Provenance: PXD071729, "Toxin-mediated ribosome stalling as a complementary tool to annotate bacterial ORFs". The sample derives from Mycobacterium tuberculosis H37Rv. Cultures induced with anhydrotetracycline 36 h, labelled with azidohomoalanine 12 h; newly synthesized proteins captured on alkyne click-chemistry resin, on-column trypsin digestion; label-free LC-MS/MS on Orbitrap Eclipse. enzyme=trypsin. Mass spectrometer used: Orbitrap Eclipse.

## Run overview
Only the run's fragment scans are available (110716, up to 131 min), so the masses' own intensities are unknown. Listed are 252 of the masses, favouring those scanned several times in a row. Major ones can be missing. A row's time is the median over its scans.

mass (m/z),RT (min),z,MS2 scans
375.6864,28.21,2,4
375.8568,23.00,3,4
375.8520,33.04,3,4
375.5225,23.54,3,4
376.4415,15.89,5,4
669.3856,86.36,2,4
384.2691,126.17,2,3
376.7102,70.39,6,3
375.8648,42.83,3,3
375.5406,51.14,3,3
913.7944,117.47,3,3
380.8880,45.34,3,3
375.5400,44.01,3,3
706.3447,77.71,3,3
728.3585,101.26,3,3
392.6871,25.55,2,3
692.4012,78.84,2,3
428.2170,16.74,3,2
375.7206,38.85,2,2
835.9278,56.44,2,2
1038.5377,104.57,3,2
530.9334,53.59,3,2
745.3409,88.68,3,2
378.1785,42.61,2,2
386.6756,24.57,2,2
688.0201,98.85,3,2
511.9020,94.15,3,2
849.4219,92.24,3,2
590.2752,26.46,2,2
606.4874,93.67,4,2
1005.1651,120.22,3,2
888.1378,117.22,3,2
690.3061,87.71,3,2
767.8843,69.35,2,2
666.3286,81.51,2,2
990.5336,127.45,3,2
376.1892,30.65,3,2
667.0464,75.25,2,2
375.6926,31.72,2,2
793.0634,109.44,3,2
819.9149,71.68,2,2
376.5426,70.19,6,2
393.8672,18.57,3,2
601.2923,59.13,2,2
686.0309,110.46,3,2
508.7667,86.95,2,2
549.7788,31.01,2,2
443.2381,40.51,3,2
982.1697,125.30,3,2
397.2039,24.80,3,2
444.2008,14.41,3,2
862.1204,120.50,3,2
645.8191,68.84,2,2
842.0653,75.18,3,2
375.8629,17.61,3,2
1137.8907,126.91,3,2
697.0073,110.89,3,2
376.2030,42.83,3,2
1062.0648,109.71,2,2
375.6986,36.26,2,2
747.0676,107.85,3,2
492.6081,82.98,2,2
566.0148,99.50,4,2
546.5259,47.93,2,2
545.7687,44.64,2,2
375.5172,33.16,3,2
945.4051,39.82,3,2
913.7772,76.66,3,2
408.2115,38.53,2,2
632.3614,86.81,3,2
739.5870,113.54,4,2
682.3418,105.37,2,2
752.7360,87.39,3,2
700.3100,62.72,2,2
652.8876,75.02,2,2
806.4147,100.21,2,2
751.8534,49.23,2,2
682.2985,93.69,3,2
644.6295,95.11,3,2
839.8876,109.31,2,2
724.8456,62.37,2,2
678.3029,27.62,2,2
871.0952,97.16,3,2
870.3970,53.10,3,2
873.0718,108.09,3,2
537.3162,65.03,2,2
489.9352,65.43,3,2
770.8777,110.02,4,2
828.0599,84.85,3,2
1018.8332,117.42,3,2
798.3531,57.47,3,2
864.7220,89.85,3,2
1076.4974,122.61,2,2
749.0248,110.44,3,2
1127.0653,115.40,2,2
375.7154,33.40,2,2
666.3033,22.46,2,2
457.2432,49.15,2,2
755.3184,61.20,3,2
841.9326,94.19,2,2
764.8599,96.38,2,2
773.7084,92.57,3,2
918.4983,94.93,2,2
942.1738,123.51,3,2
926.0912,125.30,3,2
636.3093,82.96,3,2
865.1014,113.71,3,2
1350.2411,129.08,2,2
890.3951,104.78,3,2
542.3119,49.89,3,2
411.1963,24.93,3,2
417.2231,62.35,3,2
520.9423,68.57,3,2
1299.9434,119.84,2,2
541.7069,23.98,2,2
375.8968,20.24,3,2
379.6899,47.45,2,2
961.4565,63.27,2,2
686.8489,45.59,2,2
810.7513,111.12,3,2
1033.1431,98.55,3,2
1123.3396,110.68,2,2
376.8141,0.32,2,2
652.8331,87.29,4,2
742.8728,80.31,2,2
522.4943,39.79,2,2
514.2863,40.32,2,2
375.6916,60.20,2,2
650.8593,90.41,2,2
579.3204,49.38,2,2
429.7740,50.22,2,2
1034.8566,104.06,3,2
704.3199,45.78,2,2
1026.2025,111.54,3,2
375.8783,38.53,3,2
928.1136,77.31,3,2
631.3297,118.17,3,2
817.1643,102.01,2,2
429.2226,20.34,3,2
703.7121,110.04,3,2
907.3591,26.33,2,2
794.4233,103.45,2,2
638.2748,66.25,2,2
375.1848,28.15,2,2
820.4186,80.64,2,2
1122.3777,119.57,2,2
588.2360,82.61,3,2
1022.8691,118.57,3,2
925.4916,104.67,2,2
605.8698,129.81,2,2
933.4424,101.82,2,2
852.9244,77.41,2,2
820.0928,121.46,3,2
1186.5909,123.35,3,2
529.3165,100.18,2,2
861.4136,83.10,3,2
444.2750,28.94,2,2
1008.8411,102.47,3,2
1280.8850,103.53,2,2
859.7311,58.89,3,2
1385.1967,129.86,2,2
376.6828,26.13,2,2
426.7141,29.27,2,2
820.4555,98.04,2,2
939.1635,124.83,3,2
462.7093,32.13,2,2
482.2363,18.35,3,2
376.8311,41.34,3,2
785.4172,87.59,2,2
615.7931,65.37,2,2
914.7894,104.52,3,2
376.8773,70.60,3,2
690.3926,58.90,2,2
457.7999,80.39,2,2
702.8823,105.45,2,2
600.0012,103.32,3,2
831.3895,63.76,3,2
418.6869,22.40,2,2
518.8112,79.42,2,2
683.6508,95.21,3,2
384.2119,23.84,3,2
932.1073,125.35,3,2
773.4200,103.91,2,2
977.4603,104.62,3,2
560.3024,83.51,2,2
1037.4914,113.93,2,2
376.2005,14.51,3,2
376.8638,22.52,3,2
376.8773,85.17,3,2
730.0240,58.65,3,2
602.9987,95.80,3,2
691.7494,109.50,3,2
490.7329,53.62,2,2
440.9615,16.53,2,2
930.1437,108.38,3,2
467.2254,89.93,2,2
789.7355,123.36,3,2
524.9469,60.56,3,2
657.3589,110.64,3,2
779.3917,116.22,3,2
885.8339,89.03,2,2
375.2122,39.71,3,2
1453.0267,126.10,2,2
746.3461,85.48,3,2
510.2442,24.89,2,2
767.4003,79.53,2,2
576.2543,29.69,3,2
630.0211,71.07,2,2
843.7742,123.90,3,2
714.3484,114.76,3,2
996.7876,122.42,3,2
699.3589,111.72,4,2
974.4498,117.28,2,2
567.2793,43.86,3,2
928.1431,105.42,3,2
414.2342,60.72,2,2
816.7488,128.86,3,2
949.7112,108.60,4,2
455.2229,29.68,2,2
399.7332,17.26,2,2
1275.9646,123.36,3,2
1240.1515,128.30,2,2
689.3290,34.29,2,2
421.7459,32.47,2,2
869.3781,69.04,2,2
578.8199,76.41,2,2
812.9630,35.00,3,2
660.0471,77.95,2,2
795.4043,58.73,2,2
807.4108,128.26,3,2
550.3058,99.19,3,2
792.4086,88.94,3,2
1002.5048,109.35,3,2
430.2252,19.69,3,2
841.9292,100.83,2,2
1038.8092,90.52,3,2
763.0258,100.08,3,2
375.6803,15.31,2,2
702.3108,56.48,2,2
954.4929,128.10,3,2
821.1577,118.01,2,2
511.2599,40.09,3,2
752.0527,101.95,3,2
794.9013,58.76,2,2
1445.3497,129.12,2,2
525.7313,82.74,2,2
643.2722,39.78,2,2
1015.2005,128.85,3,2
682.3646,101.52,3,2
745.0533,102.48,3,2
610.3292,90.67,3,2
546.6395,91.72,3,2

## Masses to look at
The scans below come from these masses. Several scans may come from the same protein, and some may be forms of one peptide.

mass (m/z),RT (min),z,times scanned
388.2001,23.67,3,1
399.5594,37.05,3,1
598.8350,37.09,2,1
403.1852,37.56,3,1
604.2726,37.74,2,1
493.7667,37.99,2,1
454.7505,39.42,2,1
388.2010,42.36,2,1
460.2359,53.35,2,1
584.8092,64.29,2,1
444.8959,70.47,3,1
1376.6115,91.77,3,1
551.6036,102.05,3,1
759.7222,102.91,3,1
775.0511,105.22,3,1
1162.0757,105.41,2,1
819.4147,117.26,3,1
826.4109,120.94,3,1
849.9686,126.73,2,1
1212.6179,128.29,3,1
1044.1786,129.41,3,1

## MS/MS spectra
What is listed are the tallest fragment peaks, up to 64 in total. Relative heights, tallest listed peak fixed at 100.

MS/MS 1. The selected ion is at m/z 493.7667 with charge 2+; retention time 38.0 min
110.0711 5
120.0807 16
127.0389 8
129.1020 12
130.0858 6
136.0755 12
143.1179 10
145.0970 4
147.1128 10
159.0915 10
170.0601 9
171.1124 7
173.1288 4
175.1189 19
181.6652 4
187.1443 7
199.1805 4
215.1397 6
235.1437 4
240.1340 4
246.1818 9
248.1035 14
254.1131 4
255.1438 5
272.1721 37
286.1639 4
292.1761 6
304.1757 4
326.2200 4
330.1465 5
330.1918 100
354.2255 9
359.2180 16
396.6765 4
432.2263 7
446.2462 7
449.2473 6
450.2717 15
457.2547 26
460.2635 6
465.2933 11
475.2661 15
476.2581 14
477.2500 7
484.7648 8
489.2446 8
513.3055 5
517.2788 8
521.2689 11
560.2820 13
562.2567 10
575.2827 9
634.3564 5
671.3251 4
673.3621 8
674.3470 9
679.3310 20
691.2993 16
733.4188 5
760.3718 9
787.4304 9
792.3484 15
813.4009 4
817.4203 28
Assignment: QAIVEAAER 90%
Source protein: Probable transcriptional regulatory protein (Probably DeoR-family) (Rv3066, I6X658)
Marked peaks: 175.12 is y1, 484.76 is precursor-H2O++, 575.28 is y5, 674.35 is y6, 787.43 is y7
Looks chimeric with: AVGSLAAAGDR, charge 2, m/z 494.26; its peaks: 171.11 is b2, 489.24 is y5, 560.28 is y6, 673.36 is y7, 817.42 is y9

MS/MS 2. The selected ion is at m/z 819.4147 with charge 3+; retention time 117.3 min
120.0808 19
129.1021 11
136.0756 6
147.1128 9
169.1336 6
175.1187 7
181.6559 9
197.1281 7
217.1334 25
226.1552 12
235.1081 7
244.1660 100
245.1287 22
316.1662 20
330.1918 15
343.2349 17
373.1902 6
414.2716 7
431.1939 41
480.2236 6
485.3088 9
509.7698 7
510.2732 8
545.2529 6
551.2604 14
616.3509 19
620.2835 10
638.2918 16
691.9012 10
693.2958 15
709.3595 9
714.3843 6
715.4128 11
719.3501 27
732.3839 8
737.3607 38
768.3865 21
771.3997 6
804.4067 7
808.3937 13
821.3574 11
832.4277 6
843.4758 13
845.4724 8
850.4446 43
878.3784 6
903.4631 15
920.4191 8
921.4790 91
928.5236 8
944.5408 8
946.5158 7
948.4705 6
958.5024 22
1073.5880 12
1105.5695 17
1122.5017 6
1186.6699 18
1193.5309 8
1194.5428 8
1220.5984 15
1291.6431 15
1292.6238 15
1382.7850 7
Assignment: LDHNASVLAPFADFDQVMAAVPK 99%
Source protein: Uncharacterized FAD-linked oxidoreductase Rv2280 (Rv2280, P9WIT1)
Marked peaks: 120.08 is Imm-F, 129.10 is y1-H2O, 147.11 is y1, 169.13 is int. VP-CO, 197.13 is int. VP, 217.13 is int. PF-CO, 226.16 is y2-H2O, 244.17 is y2, 245.13 is int. PF, 316.17 is int. APF, 343.23 is y3, 373.19 is int. VMAA, 414.27 is y4, 431.19 is int. PFAD, 480.22 is b4, 485.31 is y5, 509.77 is b10++, 510.27 is b10++ isotope, 551.26 is b5, 616.35 is y6, 620.28 is b6-H2O, 638.29 is b6, 709.36 is a7, 715.41 is y7, 719.35 is b7-H2O, 737.36 is b7, 768.39 is y14++, 832.43 is b8-H2O, 843.48 is y8, 850.44 is b8, 903.46 is b9-H2O, 921.48 is b9, 958.50 is y9, 1105.57 is y10, 1220.60 is y11, 1291.64 is y12

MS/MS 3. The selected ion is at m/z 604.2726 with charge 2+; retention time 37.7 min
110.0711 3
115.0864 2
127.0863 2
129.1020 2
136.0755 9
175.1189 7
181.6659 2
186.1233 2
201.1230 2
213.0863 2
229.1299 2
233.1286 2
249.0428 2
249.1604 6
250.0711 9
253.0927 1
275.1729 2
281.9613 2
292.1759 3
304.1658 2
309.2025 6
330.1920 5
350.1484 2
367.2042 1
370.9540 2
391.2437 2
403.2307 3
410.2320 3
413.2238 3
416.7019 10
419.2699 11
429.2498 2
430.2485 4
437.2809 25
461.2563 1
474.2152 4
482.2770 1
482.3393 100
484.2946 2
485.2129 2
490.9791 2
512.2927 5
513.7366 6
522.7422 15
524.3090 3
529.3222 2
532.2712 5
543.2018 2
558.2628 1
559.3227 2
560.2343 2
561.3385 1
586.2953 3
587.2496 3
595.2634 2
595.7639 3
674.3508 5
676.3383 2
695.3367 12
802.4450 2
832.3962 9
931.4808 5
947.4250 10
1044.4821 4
Assignment: YPDHYEVER 99%
Source protein: UPF0336 protein Rv0635 (Rv0635, P9WFK1)
Marked peaks: 110.07 is Imm-H, 136.08 is Imm-Y, 175.12 is y1, 233.13 is a2, 304.17 is y2, 350.15 is int. PDH, 403.23 is y3, 416.70 is y6++, 474.22 is y7++, 513.74 is y8-H2O++, 522.74 is y8++, 532.27 is y4, 595.26 is precursor-H2O++, 595.76 is precursor-NH3++, 695.34 is y5, 832.40 is y6, 947.43 is y7, 1044.48 is y8
Looks chimeric with: YIEKDAALER, charge 2, m/z 604.32; its peaks: 559.32 is y5, 674.35 is y6, 802.45 is y7, 931.48 is y8

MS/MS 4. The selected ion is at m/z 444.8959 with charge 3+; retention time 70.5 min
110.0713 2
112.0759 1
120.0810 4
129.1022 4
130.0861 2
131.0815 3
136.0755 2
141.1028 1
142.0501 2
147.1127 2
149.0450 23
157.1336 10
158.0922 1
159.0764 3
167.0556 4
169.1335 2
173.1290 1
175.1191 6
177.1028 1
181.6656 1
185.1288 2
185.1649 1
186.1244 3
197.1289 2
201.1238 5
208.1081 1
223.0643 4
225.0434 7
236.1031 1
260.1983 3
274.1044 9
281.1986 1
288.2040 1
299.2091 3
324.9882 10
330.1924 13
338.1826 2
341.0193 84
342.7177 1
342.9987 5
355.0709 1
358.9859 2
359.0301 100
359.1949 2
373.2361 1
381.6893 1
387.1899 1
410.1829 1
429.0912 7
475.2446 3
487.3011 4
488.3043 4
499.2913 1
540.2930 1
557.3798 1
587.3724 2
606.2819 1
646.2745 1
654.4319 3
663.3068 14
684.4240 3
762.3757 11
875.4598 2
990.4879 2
Assignment: ALSADIVGMHYR 99%
Source protein: UPF0336 protein Rv0635 (Rv0635, P9WFK1)
Marked peaks: 110.07 is Imm-H, 136.08 is Imm-Y, 157.13 is a2, 158.09 is y1-NH3, 175.12 is y1, 185.13 is b2, 338.18 is y2, 381.69 is y6++, 475.24 is y3, 606.28 is y4, 646.27 is y5-NH3, 663.31 is y5, 762.38 is y6, 875.46 is y7, 990.49 is y8

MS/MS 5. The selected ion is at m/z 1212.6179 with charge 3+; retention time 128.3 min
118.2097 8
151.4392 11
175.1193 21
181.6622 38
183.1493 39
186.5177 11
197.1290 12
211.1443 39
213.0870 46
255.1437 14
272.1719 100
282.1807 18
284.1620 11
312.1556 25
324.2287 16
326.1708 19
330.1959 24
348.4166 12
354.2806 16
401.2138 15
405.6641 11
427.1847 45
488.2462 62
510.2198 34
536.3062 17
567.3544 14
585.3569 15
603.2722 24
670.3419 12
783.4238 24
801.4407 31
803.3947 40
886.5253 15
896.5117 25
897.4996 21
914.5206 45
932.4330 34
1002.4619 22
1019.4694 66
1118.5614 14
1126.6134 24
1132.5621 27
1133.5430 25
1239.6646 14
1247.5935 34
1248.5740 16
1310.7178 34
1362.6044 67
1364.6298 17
Assignment: LGLTSLSELPDIAPLLPDVDTIDDLSESLDSEPR 99%
Source protein: Possible segregation and condensation protein ScpB (scpB, I6XCB2)
Marked peaks: 175.12 is y1, 183.15 is int. LP-CO, 211.14 is int. LP, 213.09 is int. PD, 255.14 is y2-NH3, 272.17 is y2, 282.18 is int. IAP, 312.16 is int. PDV, 324.23 is int. PLL, 326.17 is int. LPD, 401.21 is y3, 427.18 is int. PDVD, 488.25 is y4, 536.31 is int. PLLPD, 567.35 is b6-H2O, 585.36 is b6, 603.27 is y5, 783.42 is b8-H2O, 801.44 is b8, 803.39 is y7, 886.53 is a9, 896.51 is b9-H2O, 914.52 is b9, 932.43 is y8, 1019.47 is y9, 1126.61 is b11, 1132.56 is y10, 1239.66 is b12, 1247.59 is y11, 1310.72 is b13, 1362.60 is y12

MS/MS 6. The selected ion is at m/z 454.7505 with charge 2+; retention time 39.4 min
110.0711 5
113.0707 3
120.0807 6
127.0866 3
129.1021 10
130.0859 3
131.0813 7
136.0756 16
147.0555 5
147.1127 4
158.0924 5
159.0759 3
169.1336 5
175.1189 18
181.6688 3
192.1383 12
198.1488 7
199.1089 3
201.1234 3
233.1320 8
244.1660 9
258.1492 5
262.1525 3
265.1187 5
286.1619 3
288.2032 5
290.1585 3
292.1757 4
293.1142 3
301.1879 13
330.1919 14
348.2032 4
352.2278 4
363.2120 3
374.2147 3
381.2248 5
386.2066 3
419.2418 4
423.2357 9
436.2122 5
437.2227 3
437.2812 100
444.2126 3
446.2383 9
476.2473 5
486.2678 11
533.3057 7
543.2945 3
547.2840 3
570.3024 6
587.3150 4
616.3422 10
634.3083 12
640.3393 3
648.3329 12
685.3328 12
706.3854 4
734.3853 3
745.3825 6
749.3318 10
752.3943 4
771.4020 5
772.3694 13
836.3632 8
Assignment: RLTDTFR 90%
Source protein: Uncharacterized protein (A4S10_00129, A0A066RU84)
Marked peaks: 120.08 is Imm-F, 158.09 is y1-NH3, 175.12 is y1, 423.24 is y3, 446.24 is precursor-NH3++, 486.27 is b4, 587.32 is b5, 706.39 is a6, 734.39 is b6, 752.39 is y6

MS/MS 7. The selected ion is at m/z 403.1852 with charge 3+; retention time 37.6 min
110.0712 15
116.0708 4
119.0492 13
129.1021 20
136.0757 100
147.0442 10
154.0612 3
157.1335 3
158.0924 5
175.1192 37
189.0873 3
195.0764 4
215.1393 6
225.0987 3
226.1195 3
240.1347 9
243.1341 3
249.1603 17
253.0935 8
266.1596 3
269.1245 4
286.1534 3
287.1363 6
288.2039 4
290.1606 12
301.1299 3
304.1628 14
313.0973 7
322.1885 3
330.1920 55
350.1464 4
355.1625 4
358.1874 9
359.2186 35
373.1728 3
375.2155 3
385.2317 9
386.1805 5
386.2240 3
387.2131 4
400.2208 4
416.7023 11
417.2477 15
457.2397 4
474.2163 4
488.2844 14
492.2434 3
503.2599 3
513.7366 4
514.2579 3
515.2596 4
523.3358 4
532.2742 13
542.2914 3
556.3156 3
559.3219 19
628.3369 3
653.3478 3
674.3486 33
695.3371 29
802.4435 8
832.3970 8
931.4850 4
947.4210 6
The same neutral mass as scan 3, at another charge and at about the same time. The peaks in common include that scan's y1, y2, y4, y5, y6, y6++, y7 and y7++.
Assignment: YPDHYEVER 99%
Source protein: UPF0336 protein Rv0635 (Rv0635, P9WFK1)
Marked peaks: 110.07 is Imm-H, 136.08 is Imm-Y, 158.09 is y1-NH3, 175.12 is y1, 286.15 is y2-H2O, 287.14 is y2-NH3, 304.16 is y2, 350.15 is int. PDH, 416.70 is y6++, 474.22 is y7++, 513.74 is y8-H2O++, 514.26 is y4-H2O, 532.27 is y4, 695.34 is y5, 832.40 is y6, 947.42 is y7
Looks chimeric with: YIEKDAALER, charge 3, m/z 403.22; its peaks: 417.25 is y3, 488.28 is y4, 559.32 is y5, 674.35 is y6, 802.44 is y7, 931.49 is y8

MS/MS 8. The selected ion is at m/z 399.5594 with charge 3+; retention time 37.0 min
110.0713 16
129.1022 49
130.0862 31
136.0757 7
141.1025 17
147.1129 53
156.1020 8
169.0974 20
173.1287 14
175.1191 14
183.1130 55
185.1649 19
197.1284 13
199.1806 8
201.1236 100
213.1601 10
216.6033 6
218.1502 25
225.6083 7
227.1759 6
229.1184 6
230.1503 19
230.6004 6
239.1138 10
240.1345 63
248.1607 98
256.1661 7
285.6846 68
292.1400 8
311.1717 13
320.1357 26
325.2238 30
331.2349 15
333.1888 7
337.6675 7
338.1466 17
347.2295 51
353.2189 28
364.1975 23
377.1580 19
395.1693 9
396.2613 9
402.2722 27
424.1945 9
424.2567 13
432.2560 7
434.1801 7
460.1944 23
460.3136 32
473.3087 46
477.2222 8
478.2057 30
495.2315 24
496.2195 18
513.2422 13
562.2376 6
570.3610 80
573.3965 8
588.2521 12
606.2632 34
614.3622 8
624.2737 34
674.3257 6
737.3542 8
Assignment: EAHGTQIIVTK 99%
Source protein: UPF0336 protein Rv0635 (Rv0635, P9WFK1)
Marked peaks: 110.07 is Imm-H, 129.10 is y1-H2O, 130.09 is y1-NH3, 147.11 is y1, 230.15 is y2-H2O, 248.16 is y2, 320.14 is b3-H2O, 338.15 is b3, 347.23 is y3, 377.16 is b4-H2O, 395.17 is b4, 424.19 is int. HGTQ, 460.31 is y4, 478.21 is b5-H2O, 496.22 is b5, 573.40 is y5, 606.26 is b6-H2O, 624.27 is b6, 737.35 is b7
Looks chimeric with: EVPAAIAK, charge 2, m/z 399.74; its peaks: 218.15 is y2, 229.12 is b2, 331.23 is y3, 402.27 is y4, 473.31 is y5, 570.36 is y6

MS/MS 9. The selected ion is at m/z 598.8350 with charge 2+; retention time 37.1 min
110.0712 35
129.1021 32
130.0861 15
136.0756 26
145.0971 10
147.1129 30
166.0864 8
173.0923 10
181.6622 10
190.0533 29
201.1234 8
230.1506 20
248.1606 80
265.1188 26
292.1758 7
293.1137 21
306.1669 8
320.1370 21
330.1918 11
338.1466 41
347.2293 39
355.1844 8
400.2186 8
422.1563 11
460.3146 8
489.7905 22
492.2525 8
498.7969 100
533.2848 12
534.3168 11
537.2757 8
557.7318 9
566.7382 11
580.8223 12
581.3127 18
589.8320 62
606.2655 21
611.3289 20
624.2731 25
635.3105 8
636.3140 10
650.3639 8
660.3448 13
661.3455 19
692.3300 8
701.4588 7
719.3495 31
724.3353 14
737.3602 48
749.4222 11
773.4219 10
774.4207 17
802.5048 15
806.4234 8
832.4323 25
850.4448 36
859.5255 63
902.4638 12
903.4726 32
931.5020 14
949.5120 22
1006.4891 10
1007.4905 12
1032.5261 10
Same neutral mass as scan 8, in a different charge state and at about the same time. Recurring here: that scan's b3, b6, b7, y1, y2, y3 and y4.
Assignment: EAHGTQIIVTK 99%
Source protein: UPF0336 protein Rv0635 (Rv0635, P9WFK1)
Marked peaks: 110.07 is Imm-H, 129.10 is y1-H2O, 130.09 is y1-NH3, 147.11 is y1, 173.09 is a2, 201.12 is int. VT, 230.15 is y2-H2O, 248.16 is y2, 320.14 is b3-H2O, 338.15 is b3, 347.23 is y3, 400.22 is int. GTQI, 460.31 is y4, 489.79 is y9-H2O++, 498.80 is y9++, 534.32 is y10++, 589.83 is precursor-H2O++, 606.27 is b6-H2O, 624.27 is b6, 701.46 is y6, 719.35 is b7-H2O, 737.36 is b7, 802.50 is y7, 832.43 is b8-H2O, 850.44 is b8, 859.53 is y8, 931.50 is b9-H2O, 949.51 is b9

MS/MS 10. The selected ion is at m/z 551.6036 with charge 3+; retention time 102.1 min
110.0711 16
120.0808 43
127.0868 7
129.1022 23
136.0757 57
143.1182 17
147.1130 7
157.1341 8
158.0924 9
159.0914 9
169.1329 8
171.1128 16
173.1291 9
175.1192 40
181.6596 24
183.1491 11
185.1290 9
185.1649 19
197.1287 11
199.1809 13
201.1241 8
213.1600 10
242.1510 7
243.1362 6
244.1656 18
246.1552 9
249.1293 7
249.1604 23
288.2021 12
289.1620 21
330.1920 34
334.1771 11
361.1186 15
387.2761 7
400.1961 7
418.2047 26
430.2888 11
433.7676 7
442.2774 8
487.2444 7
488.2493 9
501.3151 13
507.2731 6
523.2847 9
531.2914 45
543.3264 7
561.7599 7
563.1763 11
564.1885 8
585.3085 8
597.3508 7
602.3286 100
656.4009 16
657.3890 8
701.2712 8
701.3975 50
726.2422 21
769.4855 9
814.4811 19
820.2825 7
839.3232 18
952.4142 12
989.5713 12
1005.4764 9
Assignment: DSC[Carbamidomethyl]EAYLLVALENR 99%
Source protein: Uncharacterized FAD-linked oxidoreductase Rv2280 (Rv2280, P9WIT1)
Marked peaks: 136.08 is Imm-Y, 143.12 is int. VA-CO, 157.13 is int. AL-CO, 158.09 is y1-NH3, 171.11 is int. VA, 175.12 is y1, 185.13 is int. AL, 185.16 is int. LV-CO, 213.16 is int. LV, 243.14 is int. LE, 289.16 is y2, 361.12 is int. C[Carbamidomethyl]EA, 400.20 is y3-H2O, 418.20 is y3, 531.29 is y4, 563.18 is b5, 585.31 is y5-NH3, 602.33 is y5, 701.40 is y6, 726.24 is b6, 814.48 is y7, 839.32 is b7, 952.41 is b8

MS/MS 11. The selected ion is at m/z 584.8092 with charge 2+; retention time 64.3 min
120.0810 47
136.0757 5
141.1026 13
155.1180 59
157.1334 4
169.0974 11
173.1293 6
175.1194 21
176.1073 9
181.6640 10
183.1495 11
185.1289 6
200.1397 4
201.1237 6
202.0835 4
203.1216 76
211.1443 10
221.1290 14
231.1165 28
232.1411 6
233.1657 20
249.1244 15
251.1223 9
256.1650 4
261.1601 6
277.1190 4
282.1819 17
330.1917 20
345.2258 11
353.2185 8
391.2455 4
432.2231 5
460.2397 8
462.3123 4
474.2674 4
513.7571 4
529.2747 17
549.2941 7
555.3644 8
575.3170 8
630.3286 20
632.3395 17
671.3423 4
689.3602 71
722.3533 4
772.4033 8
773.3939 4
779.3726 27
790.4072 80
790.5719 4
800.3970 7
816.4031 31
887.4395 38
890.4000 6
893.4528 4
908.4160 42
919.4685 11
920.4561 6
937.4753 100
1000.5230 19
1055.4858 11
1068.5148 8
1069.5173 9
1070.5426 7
Assignment: APLAWTPQER 99%
Source protein: Uncharacterized protein (A4S10_00129, A0A066RU84)
Marked peaks: 141.10 is a2, 169.10 is b2, 175.12 is y1, 282.18 is b3, 353.22 is b4, 432.22 is y3, 529.27 is y4, 549.29 is y9++, 630.33 is y5, 816.40 is y6, 887.44 is y7, 1000.52 is y8
Looks chimeric with: VMFTGGTEIGR, charge 2, m/z 584.30; its peaks: 231.12 is b2, 232.14 is y2, 345.23 is y3, 474.27 is y4, 575.32 is y5, 632.34 is y6, 689.36 is y7, 790.41 is y8, 937.48 is y9, 1068.51 is y10

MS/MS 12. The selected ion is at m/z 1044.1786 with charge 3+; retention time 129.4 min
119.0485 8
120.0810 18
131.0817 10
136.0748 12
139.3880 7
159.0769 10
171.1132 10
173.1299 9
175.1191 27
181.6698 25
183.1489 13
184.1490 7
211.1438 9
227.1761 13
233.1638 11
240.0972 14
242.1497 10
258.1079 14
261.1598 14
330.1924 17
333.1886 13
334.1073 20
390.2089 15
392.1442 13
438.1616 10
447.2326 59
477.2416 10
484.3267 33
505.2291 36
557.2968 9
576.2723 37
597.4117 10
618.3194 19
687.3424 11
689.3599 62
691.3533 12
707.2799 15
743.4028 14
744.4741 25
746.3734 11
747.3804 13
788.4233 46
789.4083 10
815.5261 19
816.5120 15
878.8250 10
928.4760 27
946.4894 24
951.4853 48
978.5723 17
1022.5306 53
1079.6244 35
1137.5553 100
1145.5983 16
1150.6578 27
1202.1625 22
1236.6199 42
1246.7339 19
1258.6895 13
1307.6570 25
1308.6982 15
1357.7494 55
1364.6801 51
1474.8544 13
Assignment: LFEDIQTVGEMLM[Oxidation]ELGAVDAYVLEGGSAR with an M+1 precursor 55%; else LFEDIQTVGEM[Oxidation]LMELGAVDAYVLEGGSAR with an M+1 precursor 45%
Source protein: Uncharacterized FAD-linked oxidoreductase Rv2280 (Rv2280, P9WIT1)
Marked peaks, assuming the first: 120.08 is Imm-F, 131.08 is int. SA-CO, 136.07 is Imm-Y, 159.08 is int. SA, 171.11 is int. LG, 175.12 is y1, 233.16 is a2, 242.15 is int. IQ, 261.16 is b2, 333.19 is y3, 390.21 is b3, 392.14 is int. FED, 447.23 is y5, 505.23 is b4, 576.27 is y6, 618.32 is b5, 689.36 is y7, 746.37 is b6, 747.38 is b6 isotope, 788.42 is y8, 928.48 is b8-H2O, 946.49 is b8, 951.49 is y9, 1022.53 is y10, 1137.56 is y11, 1236.62 is y12, 1307.66 is y13, 1364.68 is y14

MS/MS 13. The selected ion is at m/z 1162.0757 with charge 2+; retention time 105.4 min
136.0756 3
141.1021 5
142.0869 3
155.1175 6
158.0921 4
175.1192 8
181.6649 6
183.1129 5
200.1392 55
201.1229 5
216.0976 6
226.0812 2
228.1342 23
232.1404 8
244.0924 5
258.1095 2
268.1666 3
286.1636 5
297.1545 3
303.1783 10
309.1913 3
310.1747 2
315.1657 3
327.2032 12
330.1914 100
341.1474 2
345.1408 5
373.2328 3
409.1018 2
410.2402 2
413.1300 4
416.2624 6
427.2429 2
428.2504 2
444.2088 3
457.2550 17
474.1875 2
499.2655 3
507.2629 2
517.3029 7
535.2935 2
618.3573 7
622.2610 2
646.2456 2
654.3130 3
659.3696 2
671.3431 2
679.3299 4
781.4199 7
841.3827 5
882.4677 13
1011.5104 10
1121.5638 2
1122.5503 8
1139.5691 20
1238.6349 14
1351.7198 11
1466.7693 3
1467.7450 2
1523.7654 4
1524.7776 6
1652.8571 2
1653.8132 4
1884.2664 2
Assignment: NIVTNEEGDLVQETYTTLAGR 99%
Source protein: UPF0336 protein Rv0635 (Rv0635, P9WFK1)
Marked peaks: 136.08 is Imm-Y, 158.09 is y1-NH3, 175.12 is y1, 183.11 is int. VT-H2O, 200.14 is a2, 201.12 is int. VT, 216.10 is int. TN, 226.08 is int. NE-H2O, 228.13 is b2, 232.14 is y2, 244.09 is int. NE, 258.11 is int. QE, 297.15 is int. VTN-H2O, 303.18 is y3, 309.19 is b3-H2O, 310.17 is b3-NH3, 315.17 is int. VTN, 327.20 is b3, 345.14 is int. TNE, 410.24 is b4-H2O, 416.26 is y4, 428.25 is b4, 444.21 is int. VTNE, 618.36 is y6, 654.31 is b6-NH3, 781.42 is y7, 882.47 is y8, 1011.51 is y9, 1121.56 is y10-H2O, 1122.55 is y10-NH3, 1139.57 is y10, 1238.63 is y11, 1351.72 is y12, 1523.77 is y14, 1524.78 is y14 isotope

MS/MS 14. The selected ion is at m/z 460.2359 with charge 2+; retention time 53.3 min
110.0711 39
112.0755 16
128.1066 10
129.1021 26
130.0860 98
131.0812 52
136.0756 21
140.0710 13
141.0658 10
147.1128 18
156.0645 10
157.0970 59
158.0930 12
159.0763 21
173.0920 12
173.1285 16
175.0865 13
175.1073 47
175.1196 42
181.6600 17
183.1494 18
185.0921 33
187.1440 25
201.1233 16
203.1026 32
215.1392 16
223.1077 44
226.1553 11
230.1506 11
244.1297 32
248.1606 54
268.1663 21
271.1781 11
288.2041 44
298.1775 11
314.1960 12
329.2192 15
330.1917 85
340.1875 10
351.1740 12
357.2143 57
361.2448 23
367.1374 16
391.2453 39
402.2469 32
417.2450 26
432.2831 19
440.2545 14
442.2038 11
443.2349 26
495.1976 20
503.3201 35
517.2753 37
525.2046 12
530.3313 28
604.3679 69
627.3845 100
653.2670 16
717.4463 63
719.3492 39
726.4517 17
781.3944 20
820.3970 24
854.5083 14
Assignment: SLMADNLR 80%; else anything else 20%
Source protein: Glycolipid sulfotransferase Rv1373 (Rv1373, P9WGB9) (or a close relative), if the peptide is right
Marked peaks: 158.09 is y1-NH3, 173.13 is a2, 175.12 is y1, 201.12 is b2, 271.18 is y2-NH3, 288.20 is y2, 351.17 is y6-H2O++, 402.25 is y3, 517.28 is y4, 719.35 is y6
Looks chimeric with: SADNHQVPIEIR, charge 3, m/z 460.24; its peaks: 159.08 is b2, 417.25 is y3, 525.20 is b5, 530.33 is y4, 627.38 is y5, 653.27 is b6, 726.45 is y6, 854.51 is y7

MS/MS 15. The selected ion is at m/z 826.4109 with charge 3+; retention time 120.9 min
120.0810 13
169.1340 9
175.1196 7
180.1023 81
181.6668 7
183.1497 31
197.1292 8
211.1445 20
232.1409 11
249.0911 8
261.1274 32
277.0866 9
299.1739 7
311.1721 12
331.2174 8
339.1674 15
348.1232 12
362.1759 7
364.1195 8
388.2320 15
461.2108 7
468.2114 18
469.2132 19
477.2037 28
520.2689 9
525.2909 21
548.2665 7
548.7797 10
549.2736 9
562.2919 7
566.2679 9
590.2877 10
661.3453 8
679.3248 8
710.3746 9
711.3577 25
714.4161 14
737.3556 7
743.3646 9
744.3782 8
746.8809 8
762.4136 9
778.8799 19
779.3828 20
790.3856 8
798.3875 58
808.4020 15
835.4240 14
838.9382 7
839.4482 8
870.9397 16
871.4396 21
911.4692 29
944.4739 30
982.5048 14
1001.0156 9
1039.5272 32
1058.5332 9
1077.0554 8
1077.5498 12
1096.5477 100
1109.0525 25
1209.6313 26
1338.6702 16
Assignment: LM[Oxidation]TDIFALAM[Oxidation]ELGGAISGEHGVGR 99%
Source protein: Uncharacterized FAD-linked oxidoreductase Rv2280 (Rv2280, P9WIT1)
Marked peaks: 120.08 is Imm-F, 175.12 is y1, 197.13 is b2-CH4SO, 232.14 is y2, 249.09 is int. M[Oxidation]T, 261.13 is b2, 277.09 is int. M[Oxidation]E, 299.17 is int. LGGA, 348.12 is int. AM[Oxidation]E, 362.18 is b3, 364.12 is int. M[Oxidation]TD, 388.23 is y4, 461.21 is int. LAM[Oxidation]E, 477.20 is b4, 520.27 is y11++, 525.29 is y5, 548.78 is y12++, 562.29 is a5, 590.29 is b5, 711.36 is y7, 737.36 is b6, 743.36 is y15++, 746.88 is y16-CH4SO++, 778.88 is y16++, 779.38 is y16++ isotope, 790.39 is b7-H2O, 798.39 is y8, 808.40 is b7, 835.42 is y17++, 838.94 is y18-CH4SO++, 870.94 is y18++, 871.44 is y18++ isotope, 911.47 is y9, 944.47 is y19++, 982.50 is y10, 1001.02 is y20++, 1039.53 is y11, 1058.53 is y21++, 1077.06 is y22-CH4SO++, 1077.55 is y22-CH4SO++ isotope, 1096.55 is y12, 1109.05 is y22++, 1209.63 is y13, 1338.67 is y14

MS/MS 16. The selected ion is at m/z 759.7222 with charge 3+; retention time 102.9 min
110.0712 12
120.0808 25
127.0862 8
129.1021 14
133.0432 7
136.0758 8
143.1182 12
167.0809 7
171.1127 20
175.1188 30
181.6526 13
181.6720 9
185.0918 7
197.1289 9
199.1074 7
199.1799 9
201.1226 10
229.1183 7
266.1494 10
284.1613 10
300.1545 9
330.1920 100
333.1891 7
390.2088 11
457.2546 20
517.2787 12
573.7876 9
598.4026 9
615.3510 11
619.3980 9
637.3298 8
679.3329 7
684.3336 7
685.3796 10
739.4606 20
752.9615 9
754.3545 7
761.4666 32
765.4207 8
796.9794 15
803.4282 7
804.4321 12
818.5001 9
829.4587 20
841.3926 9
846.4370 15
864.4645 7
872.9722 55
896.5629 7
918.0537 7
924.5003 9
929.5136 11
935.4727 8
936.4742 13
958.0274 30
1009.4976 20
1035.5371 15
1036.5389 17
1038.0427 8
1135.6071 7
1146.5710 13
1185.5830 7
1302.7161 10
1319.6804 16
Assignment: GSGC[Carbamidomethyl]GLSGAARPVEGGLLISFDR with an M+1 precursor 90%
Source protein: Uncharacterized FAD-linked oxidoreductase Rv2280 (Rv2280, P9WIT1)
Marked peaks: 120.08 is Imm-F, 133.04 is Imm-C(cam), 175.12 is y1, 637.33 is y5, 765.42 is y14++, 829.46 is y16++, 864.46 is y17-NH3++, 872.97 is y17++, 929.51 is y18++, 958.03 is y19++, 1038.04 is y20++, 1302.72 is y12

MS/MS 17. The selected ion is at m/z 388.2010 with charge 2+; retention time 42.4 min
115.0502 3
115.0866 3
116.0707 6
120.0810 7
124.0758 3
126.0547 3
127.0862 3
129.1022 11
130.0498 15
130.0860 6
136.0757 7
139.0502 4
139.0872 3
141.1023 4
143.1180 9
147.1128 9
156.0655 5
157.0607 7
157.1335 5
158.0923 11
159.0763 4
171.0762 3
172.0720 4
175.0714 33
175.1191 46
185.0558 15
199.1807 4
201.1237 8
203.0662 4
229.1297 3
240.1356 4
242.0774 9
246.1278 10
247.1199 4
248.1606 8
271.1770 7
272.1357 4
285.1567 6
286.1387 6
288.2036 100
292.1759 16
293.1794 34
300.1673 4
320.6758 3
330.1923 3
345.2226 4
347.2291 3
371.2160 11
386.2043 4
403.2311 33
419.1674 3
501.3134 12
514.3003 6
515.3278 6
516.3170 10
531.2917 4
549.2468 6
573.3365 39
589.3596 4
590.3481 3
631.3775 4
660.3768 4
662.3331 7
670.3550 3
Assignment: DSGIDLR 99%
Source protein: Possible segregation and condensation protein ScpB (scpB, I6XCB2)
Marked peaks: 158.09 is y1-NH3, 175.07 is a2, 175.12 is y1, 185.06 is b2-H2O, 203.07 is b2, 242.08 is b3-H2O, 271.18 is y2-NH3, 286.14 is int. GID, 288.20 is y2, 386.20 is y3-NH3, 403.23 is y3, 516.32 is y4, 573.34 is y5

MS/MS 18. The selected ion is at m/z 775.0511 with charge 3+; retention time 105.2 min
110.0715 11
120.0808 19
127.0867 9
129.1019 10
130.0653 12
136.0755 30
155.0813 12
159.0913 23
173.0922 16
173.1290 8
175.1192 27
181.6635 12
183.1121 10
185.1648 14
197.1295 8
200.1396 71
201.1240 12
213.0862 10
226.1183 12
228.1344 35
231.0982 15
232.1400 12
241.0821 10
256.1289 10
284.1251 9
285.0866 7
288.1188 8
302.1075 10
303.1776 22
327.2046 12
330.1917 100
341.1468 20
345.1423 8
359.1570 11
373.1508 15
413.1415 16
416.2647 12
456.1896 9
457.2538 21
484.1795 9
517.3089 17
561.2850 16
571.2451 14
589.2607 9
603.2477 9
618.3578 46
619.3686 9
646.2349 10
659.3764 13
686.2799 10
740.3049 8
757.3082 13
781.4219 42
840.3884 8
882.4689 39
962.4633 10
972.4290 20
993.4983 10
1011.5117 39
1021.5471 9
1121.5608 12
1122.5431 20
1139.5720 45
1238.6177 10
Same neutral mass as scan 13, in a different charge state and at about the same time. Shared peaks include that scan's y2, y3, y4, y6, y7, y8, y9 and y10.
Assignment: NIVTNEEGDLVQETYTTLAGR 99%
Source protein: UPF0336 protein Rv0635 (Rv0635, P9WFK1)
Marked peaks: 136.08 is Imm-Y, 173.13 is int. VT-CO, 175.12 is y1, 183.11 is int. VT-H2O, 200.14 is a2, 201.12 is int. VT, 213.09 is int. ET-H2O, 228.13 is b2, 231.10 is int. ET, 232.14 is y2, 303.18 is y3, 327.20 is b3, 341.15 is int. QET-H2O, 345.14 is int. TNE, 359.16 is int. QET, 416.26 is y4, 517.31 is y5, 561.29 is y10-H2O++, 618.36 is y6, 781.42 is y7, 882.47 is y8, 972.43 is b9, 993.50 is y9-H2O, 1011.51 is y9, 1121.56 is y10-H2O, 1122.54 is y10-NH3, 1139.57 is y10

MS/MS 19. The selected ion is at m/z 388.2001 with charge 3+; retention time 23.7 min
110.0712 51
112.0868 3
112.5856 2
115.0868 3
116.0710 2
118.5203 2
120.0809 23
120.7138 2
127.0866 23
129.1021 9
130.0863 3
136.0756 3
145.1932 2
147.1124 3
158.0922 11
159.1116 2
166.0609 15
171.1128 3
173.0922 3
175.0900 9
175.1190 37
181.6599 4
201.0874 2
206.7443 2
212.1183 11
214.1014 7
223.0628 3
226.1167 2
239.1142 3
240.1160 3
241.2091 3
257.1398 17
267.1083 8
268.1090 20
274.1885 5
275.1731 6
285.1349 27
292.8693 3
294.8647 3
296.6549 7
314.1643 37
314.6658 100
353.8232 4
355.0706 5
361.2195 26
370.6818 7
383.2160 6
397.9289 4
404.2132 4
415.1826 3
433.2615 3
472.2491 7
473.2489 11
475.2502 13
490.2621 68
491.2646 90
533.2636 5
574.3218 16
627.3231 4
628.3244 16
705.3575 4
Assignment: no confident match

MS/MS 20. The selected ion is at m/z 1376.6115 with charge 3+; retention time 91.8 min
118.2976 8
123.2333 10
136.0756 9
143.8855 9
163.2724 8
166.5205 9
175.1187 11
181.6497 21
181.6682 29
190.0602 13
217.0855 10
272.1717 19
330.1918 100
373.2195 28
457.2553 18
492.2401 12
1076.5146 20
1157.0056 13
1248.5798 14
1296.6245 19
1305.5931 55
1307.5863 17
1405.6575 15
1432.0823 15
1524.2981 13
Assignment: not identified

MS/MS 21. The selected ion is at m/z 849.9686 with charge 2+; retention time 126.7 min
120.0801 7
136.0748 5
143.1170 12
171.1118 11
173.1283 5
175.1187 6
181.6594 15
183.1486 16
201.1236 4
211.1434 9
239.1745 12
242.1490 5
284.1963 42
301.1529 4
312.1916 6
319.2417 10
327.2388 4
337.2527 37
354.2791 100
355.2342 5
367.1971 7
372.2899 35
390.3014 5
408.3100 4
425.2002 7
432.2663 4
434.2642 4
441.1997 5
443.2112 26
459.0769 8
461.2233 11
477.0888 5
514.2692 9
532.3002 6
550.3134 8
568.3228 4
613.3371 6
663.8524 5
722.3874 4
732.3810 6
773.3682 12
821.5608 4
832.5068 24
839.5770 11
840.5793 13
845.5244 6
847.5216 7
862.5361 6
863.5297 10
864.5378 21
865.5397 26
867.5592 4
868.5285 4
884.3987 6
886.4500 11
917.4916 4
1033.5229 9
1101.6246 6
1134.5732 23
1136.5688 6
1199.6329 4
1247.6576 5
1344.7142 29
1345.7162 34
Assignment: GLLAPLTFIC[Carbamidomethyl]VFGYK 99%
Source protein: UPF0336 protein Rv0635 (Rv0635, P9WFK1)
Marked peaks: 120.08 is Imm-F, 136.07 is Imm-Y, 143.12 is a2, 171.11 is b2, 284.20 is b3, 312.19 is int. PLT, 327.24 is a4, 355.23 is b4, 367.20 is y3, 514.27 is y4, 613.34 is y5, 663.85 is y11-H2O++, 732.38 is int. PLTFIC[Carbamidomethyl], 773.37 is y6, 886.45 is y7, 1033.52 is y8, 1134.57 is y9, 1247.66 is y10, 1344.71 is y11, 1345.72 is y11 isotope

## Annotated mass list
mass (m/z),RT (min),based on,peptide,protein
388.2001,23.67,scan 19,unassigned,-
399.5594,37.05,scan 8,EAHGTQIIVTK,Rv0635
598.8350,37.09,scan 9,EAHGTQIIVTK,Rv0635
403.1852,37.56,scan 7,YPDHYEVER,Rv0635
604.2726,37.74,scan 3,YPDHYEVER,Rv0635
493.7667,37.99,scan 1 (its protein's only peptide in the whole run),QAIVEAAER,Probable transcriptional regulatory protein (Probably DeoR-family) (I6X658) (rests on one peptide)
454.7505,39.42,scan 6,RLTDTFR,Uncharacterized protein (A0A066RU84)
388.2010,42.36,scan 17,DSGIDLR,scpB
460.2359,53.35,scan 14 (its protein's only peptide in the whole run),SLMADNLR (uncertain),"Rv1373 (or a close relative), if the peptide is right (rests on one peptide)"
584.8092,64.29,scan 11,APLAWTPQER,Uncharacterized protein (A0A066RU84)
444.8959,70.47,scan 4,ALSADIVGMHYR,Rv0635
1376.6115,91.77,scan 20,unassigned,-
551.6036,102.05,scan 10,DSC[Carbamidomethyl]EAYLLVALENR,Rv2280
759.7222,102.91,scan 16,GSGC[Carbamidomethyl]GLSGAARPVEGGLLISFDR with an M+1 precursor,Rv2280
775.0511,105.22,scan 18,NIVTNEEGDLVQETYTTLAGR,Rv0635
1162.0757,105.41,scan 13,NIVTNEEGDLVQETYTTLAGR,Rv0635
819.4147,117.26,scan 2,LDHNASVLAPFADFDQVMAAVPK,Rv2280
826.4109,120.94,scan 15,LM[Oxidation]TDIFALAM[Oxidation]ELGGAISGEHGVGR,Rv2280
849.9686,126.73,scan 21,GLLAPLTFIC[Carbamidomethyl]VFGYK,Rv0635
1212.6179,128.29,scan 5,LGLTSLSELPDIAPLLPDVDTIDDLSESLDSEPR,scpB
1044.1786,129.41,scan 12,LFEDIQTVGEMLM[Oxidation]ELGAVDAYVLEGGSAR with an M+1 precursor (site uncertain),Rv2280

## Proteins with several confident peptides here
- Scans 2, 10, 12, 15 and 16: 5 peptides of Uncharacterized FAD-linked oxidoreductase Rv2280 (Rv2280, P9WIT1). These scans cover residues 70-92, 215-237, 275-288, 293-321 and 396-419 of its 459 residues.
- Scans 3, 4, 7, 8, 9, 13, 18 and 21: 5 peptides of UPF0336 protein Rv0635 (Rv0635, P9WFK1). These scans cover residues 2-22, 52-66 and 114-145 of its 158 residues.
- Scans 5 and 17: 2 peptides of Possible segregation and condensation protein ScpB (scpB, I6XCB2). These scans cover residues 74-80 and 177-210 of its 231 residues.
- Scans 6 and 11: 2 peptides of Uncharacterized protein (A4S10_00129, A0A066RU84). These scans cover residues 31-47 of its 62 residues.